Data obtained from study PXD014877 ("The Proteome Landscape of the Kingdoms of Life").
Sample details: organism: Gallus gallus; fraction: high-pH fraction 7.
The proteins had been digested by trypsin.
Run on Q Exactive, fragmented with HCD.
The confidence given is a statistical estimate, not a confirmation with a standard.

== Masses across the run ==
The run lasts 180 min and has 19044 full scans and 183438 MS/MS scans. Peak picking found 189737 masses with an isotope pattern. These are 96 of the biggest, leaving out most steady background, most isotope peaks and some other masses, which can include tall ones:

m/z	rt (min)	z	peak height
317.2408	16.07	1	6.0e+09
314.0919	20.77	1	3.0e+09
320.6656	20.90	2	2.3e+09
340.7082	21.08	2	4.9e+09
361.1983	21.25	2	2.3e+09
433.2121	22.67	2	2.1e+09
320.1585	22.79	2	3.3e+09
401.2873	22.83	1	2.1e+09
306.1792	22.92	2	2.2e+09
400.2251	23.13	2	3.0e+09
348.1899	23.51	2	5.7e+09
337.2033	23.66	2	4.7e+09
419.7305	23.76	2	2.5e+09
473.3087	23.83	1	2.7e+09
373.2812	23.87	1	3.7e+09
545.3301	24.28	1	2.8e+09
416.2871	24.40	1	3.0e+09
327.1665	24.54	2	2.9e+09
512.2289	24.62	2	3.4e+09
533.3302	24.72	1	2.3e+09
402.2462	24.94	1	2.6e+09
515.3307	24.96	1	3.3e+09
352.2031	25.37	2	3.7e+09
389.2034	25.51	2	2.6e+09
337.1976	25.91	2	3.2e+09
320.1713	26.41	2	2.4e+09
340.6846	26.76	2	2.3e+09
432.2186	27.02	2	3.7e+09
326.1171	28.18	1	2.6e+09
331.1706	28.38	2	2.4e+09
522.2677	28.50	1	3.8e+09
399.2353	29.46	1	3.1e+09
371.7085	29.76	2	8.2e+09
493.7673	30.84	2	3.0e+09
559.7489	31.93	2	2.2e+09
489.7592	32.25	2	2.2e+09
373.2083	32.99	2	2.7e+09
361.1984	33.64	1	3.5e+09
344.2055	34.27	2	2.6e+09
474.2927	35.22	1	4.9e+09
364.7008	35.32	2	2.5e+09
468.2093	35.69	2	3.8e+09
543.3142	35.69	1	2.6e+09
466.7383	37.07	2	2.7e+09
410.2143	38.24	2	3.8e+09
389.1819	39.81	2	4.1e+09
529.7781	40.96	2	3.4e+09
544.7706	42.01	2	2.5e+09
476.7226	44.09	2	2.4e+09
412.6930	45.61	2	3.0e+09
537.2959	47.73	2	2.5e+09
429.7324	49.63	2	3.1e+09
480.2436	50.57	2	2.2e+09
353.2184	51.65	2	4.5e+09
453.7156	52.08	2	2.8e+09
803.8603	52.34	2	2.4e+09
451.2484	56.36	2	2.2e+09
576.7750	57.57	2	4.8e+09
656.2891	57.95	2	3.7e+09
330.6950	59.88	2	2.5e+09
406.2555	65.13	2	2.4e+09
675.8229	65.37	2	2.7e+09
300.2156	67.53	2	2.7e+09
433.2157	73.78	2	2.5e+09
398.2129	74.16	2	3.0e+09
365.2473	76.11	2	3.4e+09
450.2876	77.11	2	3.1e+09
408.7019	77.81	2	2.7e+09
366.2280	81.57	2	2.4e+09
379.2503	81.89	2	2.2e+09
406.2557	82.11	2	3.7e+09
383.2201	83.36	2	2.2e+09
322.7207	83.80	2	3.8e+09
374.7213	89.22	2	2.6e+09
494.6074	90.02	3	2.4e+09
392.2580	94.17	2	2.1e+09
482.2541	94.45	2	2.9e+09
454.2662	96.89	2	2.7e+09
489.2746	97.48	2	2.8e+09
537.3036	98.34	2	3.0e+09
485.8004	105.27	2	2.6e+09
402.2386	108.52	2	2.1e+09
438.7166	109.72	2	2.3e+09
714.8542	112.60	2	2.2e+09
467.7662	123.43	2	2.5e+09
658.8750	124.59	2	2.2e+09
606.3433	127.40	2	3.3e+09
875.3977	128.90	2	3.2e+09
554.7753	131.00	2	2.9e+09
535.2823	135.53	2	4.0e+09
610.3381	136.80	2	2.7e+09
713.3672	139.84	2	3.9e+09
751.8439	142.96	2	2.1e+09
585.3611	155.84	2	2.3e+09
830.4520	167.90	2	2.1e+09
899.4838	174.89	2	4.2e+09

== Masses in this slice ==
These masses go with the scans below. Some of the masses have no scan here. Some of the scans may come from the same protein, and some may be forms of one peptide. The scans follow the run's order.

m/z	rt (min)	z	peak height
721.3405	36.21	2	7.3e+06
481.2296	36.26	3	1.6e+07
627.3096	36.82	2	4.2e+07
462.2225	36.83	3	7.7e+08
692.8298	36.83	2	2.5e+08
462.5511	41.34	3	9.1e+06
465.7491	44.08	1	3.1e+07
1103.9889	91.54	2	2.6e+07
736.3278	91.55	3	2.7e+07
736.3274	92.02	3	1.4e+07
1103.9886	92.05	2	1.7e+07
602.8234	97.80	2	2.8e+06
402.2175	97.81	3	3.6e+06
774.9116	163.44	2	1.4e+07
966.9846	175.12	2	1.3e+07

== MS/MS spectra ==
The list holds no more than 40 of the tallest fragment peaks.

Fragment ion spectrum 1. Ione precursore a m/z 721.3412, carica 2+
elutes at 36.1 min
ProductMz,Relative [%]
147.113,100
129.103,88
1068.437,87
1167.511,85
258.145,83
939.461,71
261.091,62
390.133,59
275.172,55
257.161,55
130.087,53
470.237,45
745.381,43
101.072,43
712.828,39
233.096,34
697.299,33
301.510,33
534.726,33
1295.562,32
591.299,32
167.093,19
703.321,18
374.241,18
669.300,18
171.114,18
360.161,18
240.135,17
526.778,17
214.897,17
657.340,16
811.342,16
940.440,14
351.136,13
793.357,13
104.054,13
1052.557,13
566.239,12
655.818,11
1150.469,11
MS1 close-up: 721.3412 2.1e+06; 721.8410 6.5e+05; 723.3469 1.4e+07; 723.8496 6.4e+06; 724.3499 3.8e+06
Fragment annotation:
147.113  y1+
129.103  y1-H2O+
1068.437  b8+
1167.511  b9+
258.145  y2-NH3+
939.461  y7+
261.091  b2+
390.133  b3+
275.172  y2+
257.161  y2-H2O+
130.087  y1-NH3+
470.237  y7++
745.381  y6+
101.072  imm Q
712.828  parent-NH3++
233.096  a2+
697.299  b5+
534.726  b8++
1295.562  b10+
591.299  y9++
374.241  y3+
669.300  a5+
526.778  y8++
811.342  b6+
104.054  imm M
1052.557  y8+
655.818  y10++
Candidate sequences:
#1 MEELH[Carbamidomethyl]NQEVQK (prob. 90%)
Source protein: Non-POU domain-containing octamer-binding protein (NONO, A0A8V0YZ19)

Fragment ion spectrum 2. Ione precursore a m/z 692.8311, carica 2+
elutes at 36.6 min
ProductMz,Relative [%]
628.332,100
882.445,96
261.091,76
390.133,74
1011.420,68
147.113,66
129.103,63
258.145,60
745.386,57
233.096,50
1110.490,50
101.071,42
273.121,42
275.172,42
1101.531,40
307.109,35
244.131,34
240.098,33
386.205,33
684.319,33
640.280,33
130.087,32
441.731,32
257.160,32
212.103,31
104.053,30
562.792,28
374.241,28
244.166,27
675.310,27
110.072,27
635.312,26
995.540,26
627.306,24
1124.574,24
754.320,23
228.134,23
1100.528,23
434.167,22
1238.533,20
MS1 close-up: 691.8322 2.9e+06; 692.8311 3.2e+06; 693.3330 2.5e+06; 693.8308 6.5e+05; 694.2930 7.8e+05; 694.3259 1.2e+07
Against scan 1, this peptide measures about 57.02 Da lighter. Shared peaks include scan 1's b2+, b3+, y1+, y2+, y3+ and y6+. Shifted by that mass: that scan's b5+ to 640.280, b6+ to 754.320, b8+ to 1011.420, b9+ to 1110.490, y7+ to 882.445.
Fragment annotation:
882.445  y7+
261.091  b2+
390.133  b3+
1011.420  b8+
147.113  y1+
129.103  y1-H2O+
258.145  y2-NH3+
745.386  y6+
233.096  a2+
1110.490  b9+
101.071  imm Q
275.172  y2+
684.319  parent-NH3++
640.280  b5+
130.087  y1-NH3+
441.731  y7++
257.160  y2-H2O+
104.053  imm M
562.792  y9++
374.241  y3+
110.072  imm H
627.306  y10++
1124.574  y9+
754.320  b6+
228.134  internal VQ
Candidate sequences:
#1 MEELHNQEVQK (prob. 99%)
Source protein: Non-POU domain-containing octamer-binding protein (NONO, A0A8V0YZ19)

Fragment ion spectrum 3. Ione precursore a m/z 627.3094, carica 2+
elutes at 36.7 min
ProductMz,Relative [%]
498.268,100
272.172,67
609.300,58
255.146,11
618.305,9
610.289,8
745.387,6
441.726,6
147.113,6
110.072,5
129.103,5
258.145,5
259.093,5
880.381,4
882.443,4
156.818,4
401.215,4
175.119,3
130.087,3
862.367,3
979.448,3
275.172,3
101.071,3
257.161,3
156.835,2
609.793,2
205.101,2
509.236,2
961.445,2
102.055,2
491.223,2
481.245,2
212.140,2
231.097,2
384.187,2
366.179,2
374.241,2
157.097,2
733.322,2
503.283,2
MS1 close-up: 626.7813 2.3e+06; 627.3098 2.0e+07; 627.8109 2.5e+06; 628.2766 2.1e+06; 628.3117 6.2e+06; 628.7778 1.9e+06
Relative to scan 2, the neutral mass is about 131.04 Da lighter. The two peak together, so the shorter may have broken off the longer in the ion source. Recurring here: scan 2's y1+, y2+, y3+, y6+, y7+ and y7++. Shifted by that mass: scan 2's b3+ to 259.093 (b2+ here), b5+ to 509.236 (b4+ here), b8+ to 880.381 (b7+ here), b9+ to 979.448 (b8+ here).
Fragment annotation:
498.268  y8++
618.305  parent-H2O++
745.387  y6+
441.726  y7++
147.113  y1+
110.072  imm H
129.103  y1-H2O+
258.145  y2-NH3+
259.093  b2+
880.381  b7+
882.443  y7+
130.087  y1-NH3+
862.367  b7-H2O+
979.448  b8+
275.172  y2+
101.071  imm Q
257.161  y2-H2O+
509.236  b4+
961.445  b8-H2O+
102.055  a1+
491.223  b4-H2O+
231.097  a2+
374.241  y3+
733.322  b6-H2O+
503.283  y4+
Candidate sequences:
#1 EELHNQEVQK (prob. 99%)
Source protein: Non-POU domain-containing octamer-binding protein (NONO, A0A8V0YZ19)

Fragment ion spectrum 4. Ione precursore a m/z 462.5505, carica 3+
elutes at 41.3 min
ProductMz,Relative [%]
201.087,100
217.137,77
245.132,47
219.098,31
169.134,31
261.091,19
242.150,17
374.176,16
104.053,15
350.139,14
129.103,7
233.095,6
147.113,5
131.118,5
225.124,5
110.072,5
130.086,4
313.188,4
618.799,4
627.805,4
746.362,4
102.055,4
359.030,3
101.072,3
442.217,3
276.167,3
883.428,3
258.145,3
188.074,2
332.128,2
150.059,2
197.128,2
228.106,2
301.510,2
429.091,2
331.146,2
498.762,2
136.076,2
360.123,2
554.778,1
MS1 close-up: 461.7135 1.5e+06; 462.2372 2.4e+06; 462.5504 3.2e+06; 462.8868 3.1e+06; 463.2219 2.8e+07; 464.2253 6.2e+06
Fragment annotation:
261.091  b2+
104.053  imm M
129.103  y1-H2O+
233.095  a2+
147.113  y1+
110.072  imm H
130.086  y1-NH3+
618.799  y10-H2O++
627.805  y10++
746.362  y6+
102.055  imm E
101.072  imm Q
442.217  y7++
883.428  y7+
258.145  y2-NH3+
498.762  y8++
Candidate sequences:
#1 MEELHN[Deamidated]QEVQK (prob. 45%)
#2 MEELHNQEVQ[Deamidated]K (prob. 25%)
#3 MEELHNQ[Deamidated]EVQK (prob. 20%)
The fragments leave the site open.
Source protein: Non-POU domain-containing octamer-binding protein (NONO, A0A8V0YZ19)

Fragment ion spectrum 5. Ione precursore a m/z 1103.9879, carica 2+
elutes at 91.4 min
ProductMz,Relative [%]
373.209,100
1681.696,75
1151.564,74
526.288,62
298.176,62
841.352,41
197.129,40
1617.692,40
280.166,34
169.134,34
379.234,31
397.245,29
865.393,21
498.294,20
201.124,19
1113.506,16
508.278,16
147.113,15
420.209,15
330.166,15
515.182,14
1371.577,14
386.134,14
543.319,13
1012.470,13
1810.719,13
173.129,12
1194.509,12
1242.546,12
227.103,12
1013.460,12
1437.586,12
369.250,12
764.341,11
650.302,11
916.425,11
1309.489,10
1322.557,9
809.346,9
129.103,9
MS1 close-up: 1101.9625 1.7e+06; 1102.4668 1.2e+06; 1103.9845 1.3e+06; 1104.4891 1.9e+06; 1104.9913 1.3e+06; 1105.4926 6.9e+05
Fragment annotation:
373.209  y3+
1681.696  y14+
526.288  b5+
298.176  b3+
841.352  y14++
197.129  b2+
1617.692  y14-CH4SO+
280.166  b3-H2O+
169.134  a2+
379.234  b4-H2O+
397.245  b4+
498.294  a5+
201.124  internal VT
508.278  b5-H2O+
147.113  y1+
330.166  internal TVE
543.319  y5+
1810.719  y15+
173.129  internal VT-CO
1194.509  y10+
227.103  internal EP
1013.460  b9+
1437.586  y12+
369.250  a4+
916.425  y8+
809.346  y14-CH4SO++
129.103  y1-H2O+
Candidate sequences:
#1 PVTVEPM[Oxidation]DQYDDEEGLPEK (prob. 99%)
Source protein: Non-POU domain-containing octamer-binding protein (NONO, A0A8V0YZ19)

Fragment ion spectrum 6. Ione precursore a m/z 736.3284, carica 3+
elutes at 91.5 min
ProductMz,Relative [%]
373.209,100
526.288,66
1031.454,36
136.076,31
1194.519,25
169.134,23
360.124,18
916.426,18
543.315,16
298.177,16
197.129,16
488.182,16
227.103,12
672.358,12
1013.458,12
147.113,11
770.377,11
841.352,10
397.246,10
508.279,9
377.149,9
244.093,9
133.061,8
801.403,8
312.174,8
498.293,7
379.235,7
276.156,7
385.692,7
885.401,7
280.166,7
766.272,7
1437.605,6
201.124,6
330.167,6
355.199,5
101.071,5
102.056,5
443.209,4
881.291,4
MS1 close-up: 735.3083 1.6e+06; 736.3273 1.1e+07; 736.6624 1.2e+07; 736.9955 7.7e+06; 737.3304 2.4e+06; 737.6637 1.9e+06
Same neutral mass as scan 5, in a different charge state and at about the same time. The peaks in common include scan 5's b9+, y1+, y3+, y5+, y8+, y10+, y12+ and y14++.
Fragment annotation:
373.209  y3+
526.288  b5+
1031.454  y9+
136.076  imm Y
1194.519  y10+
169.134  a2+
360.124  internal PM[Oxidation]D
916.426  y8+
543.315  y5+
298.177  b3+
197.129  b2+
488.182  internal PM[Oxidation]DQ
227.103  internal EP
672.358  y6+
1013.458  b9+
147.113  y1+
770.377  b7+
841.352  y14++
397.246  b4+
508.279  b5-H2O+
244.093  internal DQ
801.403  y7+
498.293  a5+
379.235  b4-H2O+
276.156  y2+
885.401  b8+
280.166  b3-H2O+
766.272  internal PM[Oxidation]DQYD
1437.605  y12+
201.124  internal VT
330.167  internal TVE
355.199  y3-H2O+
101.071  imm Q
102.056  imm E
Candidate sequences:
#1 PVTVEPM[Oxidation]DQYDDEEGLPEK (prob. 99%)
Source protein: Non-POU domain-containing octamer-binding protein (NONO, A0A8V0YZ19)

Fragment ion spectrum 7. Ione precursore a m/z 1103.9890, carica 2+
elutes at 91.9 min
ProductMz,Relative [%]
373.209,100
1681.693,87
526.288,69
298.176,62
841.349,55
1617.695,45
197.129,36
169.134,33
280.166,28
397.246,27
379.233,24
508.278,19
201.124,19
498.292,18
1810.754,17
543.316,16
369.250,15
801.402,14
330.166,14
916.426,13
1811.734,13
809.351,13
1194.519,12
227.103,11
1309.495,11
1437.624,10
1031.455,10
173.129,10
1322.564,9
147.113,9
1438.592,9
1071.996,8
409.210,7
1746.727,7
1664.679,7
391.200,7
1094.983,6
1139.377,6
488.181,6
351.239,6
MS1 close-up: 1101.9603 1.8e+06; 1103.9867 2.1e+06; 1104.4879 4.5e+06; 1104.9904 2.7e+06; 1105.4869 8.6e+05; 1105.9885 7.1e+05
Same neutral mass as scan 6, in a different charge state and at about the same time. Recurring here: scan 6's y1+, y3+, y5+, y7+, y8+, y9+, y10+ and y14++.
Fragment annotation:
373.209  y3+
1681.693  y14+
526.288  b5+
298.176  b3+
841.349  y14++
1617.695  y14-CH4SO+
197.129  b2+
169.134  a2+
280.166  b3-H2O+
397.246  b4+
379.233  b4-H2O+
508.278  b5-H2O+
201.124  internal VT
498.292  a5+
543.316  y5+
369.250  a4+
801.402  y7+
330.166  internal TVE
916.426  y8+
809.351  y14-CH4SO++
1194.519  y10+
227.103  internal EP
1031.455  y9+
173.129  internal VT-CO
147.113  y1+
1071.996  parent-CH4SO++
1746.727  y15-CH4SO+
1664.679  b14+
1094.983  parent-H2O++
488.181  internal PM[Oxidation]DQ
Candidate sequences:
#1 PVTVEPM[Oxidation]DQYDDEEGLPEK (prob. 99%)
Source protein: Non-POU domain-containing octamer-binding protein (NONO, A0A8V0YZ19)

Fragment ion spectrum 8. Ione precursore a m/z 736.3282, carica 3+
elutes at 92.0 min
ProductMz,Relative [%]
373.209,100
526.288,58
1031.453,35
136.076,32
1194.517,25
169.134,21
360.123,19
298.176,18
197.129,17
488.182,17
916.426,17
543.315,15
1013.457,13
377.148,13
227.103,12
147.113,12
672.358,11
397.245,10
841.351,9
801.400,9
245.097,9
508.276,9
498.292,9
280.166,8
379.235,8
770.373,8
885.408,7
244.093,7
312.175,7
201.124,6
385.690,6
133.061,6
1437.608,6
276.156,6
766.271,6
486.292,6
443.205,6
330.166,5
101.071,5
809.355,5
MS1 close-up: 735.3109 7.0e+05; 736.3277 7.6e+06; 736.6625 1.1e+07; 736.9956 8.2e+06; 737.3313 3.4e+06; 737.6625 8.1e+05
The same precursor as scan 6. The peaks in common include that scan's y5+, y6+, y7+, y8+, y9+, y10+, y12+ and y14++.
Fragment annotation:
373.209  y3+
526.288  b5+
1031.453  y9+
136.076  imm Y
1194.517  y10+
169.134  a2+
360.123  internal PM[Oxidation]D
298.176  b3+
197.129  b2+
488.182  internal PM[Oxidation]DQ
916.426  y8+
543.315  y5+
1013.457  b9+
227.103  internal EP
147.113  y1+
672.358  y6+
397.245  b4+
841.351  y14++
801.400  y7+
245.097  internal PM[Oxidation]
508.276  b5-H2O+
498.292  a5+
280.166  b3-H2O+
379.235  b4-H2O+
770.373  b7+
885.408  b8+
244.093  internal DQ
201.124  internal VT
1437.608  y12+
276.156  y2+
766.271  internal PM[Oxidation]DQYD
486.292  y4+
330.166  internal TVE
101.071  imm Q
809.355  y14-CH4SO++
Candidate sequences:
#1 PVTVEPM[Oxidation]DQYDDEEGLPEK (prob. 99%)
Source protein: Non-POU domain-containing octamer-binding protein (NONO, A0A8V0YZ19)

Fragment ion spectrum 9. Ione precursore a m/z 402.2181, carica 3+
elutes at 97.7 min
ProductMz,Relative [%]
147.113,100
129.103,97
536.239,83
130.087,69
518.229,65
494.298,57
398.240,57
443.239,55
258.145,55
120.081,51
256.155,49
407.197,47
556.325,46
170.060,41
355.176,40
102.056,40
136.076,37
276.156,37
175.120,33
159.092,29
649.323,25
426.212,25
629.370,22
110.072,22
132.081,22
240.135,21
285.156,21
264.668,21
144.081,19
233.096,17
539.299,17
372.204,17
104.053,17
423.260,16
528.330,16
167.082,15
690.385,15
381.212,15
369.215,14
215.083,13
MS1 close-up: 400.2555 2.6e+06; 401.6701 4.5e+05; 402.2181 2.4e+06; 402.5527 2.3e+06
Fragment annotation:
147.113  y1+
129.103  y1-H2O+
536.239  y4+
130.087  y1-NH3+
518.229  y4-H2O+
443.239  b3+
258.145  y2-H2O+
407.197  y3+
556.325  b4+
355.176  b2-NH3+
102.056  imm E
276.156  y2+
159.092  imm W
649.323  y5+
426.212  b3-NH3+
539.299  b4-NH3+
372.204  b2+
104.053  imm M
528.330  a4+
Candidate sequences:
#1 WK[Carbamidomethyl]ALIEMEK (prob. 70%)
Source protein: Non-POU domain-containing octamer-binding protein (NONO, A0A8V0YZ19), if the peptide is right

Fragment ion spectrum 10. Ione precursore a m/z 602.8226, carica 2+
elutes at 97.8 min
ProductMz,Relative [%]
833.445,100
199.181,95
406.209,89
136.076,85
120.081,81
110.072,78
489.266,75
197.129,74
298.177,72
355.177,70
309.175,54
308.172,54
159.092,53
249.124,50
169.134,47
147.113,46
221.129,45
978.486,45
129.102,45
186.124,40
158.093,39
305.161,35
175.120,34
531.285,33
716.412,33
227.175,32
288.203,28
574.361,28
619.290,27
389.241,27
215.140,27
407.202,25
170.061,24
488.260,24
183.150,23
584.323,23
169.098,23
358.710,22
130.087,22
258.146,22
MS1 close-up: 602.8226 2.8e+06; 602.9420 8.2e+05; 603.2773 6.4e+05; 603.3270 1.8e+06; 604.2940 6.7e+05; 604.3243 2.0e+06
Fragment annotation:
833.445  y7+
355.177  b2-NH3+
159.092  imm W
147.113  y1+
129.102  y1-H2O+
407.202  y3+
130.087  y1-NH3+
258.146  y2-H2O+
Candidate sequences:
#1 WK[Carbamidomethyl]ALIEMEK (prob. 40%)
Source protein: Non-POU domain-containing octamer-binding protein (NONO, A0A8V0YZ19), if the peptide is right

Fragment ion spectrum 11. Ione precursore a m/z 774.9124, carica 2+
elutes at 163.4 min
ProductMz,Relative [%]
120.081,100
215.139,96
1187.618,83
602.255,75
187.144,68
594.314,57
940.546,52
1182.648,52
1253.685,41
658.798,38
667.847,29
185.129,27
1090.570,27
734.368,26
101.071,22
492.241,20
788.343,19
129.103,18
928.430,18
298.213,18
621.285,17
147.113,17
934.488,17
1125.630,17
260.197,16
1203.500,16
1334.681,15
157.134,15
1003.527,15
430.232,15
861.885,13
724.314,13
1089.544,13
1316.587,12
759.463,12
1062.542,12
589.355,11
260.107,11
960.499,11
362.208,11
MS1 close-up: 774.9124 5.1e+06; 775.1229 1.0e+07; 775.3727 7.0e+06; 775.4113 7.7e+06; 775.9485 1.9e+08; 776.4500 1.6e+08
Fragment annotation:
120.081  imm F
215.139  b2+
1187.618  y11+
187.144  a2+
594.314  y11++
667.847  y12++
1090.570  y10+
129.103  y1-H2O+
147.113  y1+
260.197  y2+
1334.681  y12+
1003.527  y9+
759.463  y7+
589.355  y5+
362.208  b3+
Candidate sequences:
#1 TLFPSDEGLTIDLK (prob. 99%)
Source protein: Non-POU domain-containing octamer-binding protein (NONO, A0A8V0YZ19)

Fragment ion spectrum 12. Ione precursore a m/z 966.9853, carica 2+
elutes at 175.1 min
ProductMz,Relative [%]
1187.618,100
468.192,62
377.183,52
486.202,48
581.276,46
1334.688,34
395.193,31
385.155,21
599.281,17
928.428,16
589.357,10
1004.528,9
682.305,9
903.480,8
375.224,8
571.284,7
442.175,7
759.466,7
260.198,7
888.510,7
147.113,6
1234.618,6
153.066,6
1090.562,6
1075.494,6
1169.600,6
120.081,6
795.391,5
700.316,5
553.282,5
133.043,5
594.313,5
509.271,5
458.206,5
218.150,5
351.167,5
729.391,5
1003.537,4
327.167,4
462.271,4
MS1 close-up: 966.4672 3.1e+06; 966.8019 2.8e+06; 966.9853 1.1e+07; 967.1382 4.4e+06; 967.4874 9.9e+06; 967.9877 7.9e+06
Relative to scan 11, this peptide measures about 384.15 Da heavier. Recurring here: that scan's y2+, y5+, y7+, y9+, y10+, y11+, y11++ and y12+. Shifted by that mass: that scan's b2+ to 599.281 (b5+ here).
Fragment annotation:
1187.618  y11+
468.192  b4-H2O+
486.202  b4+
581.276  b5-H2O+
1334.688  y12+
385.155  b3+
599.281  b5+
589.357  y5+
375.224  y3+
759.466  y7+
260.198  y2+
888.510  y8+
147.113  y1+
1090.562  y10+
1169.600  y11-H2O+
120.081  imm F
133.043  imm C(cam)
594.313  y11++
458.206  a4+
1003.537  y9+
Candidate sequences:
#1 [Gln->pyro-Glu]-QLC[Carbamidomethyl]TLFPSDEGLTIDLK (prob. 99%)
Source protein: Non-POU domain-containing octamer-binding protein (NONO, A0A8V0YZ19)

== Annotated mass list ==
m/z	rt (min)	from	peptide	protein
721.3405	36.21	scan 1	MEELH[Carbamidomethyl]NQEVQK	NONO
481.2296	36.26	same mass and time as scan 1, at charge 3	MEELH[Carbamidomethyl]NQEVQK	NONO
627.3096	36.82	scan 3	EELHNQEVQK	NONO
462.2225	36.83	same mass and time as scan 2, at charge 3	MEELHNQEVQK	NONO
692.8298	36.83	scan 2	MEELHNQEVQK	NONO
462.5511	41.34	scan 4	MEELHN[Deamidated]QEVQK (site uncertain)	NONO
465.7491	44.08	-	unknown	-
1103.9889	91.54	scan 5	PVTVEPM[Oxidation]DQYDDEEGLPEK	NONO
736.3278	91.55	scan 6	PVTVEPM[Oxidation]DQYDDEEGLPEK	NONO
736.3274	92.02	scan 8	PVTVEPM[Oxidation]DQYDDEEGLPEK	NONO
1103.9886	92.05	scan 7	PVTVEPM[Oxidation]DQYDDEEGLPEK	NONO
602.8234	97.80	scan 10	WK[Carbamidomethyl]ALIEMEK (only a guess)	NONO, if the peptide is right
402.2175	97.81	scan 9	WK[Carbamidomethyl]ALIEMEK (uncertain)	NONO, if the peptide is right
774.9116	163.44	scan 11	TLFPSDEGLTIDLK	NONO
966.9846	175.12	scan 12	[Gln->pyro-Glu]-QLC[Carbamidomethyl]TLFPSDEGLTIDLK	NONO

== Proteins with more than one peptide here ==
- Scans 1, 2, 3, 4, 5, 6, 7, 8, 11 and 12: 5 peptides of Non-POU domain-containing octamer-binding protein (NONO, A0A8V0YZ19). These scans cover residues 85-101, 262-280 and 367-377 of its 514 residues. Scans 9 and 10 may belong here too.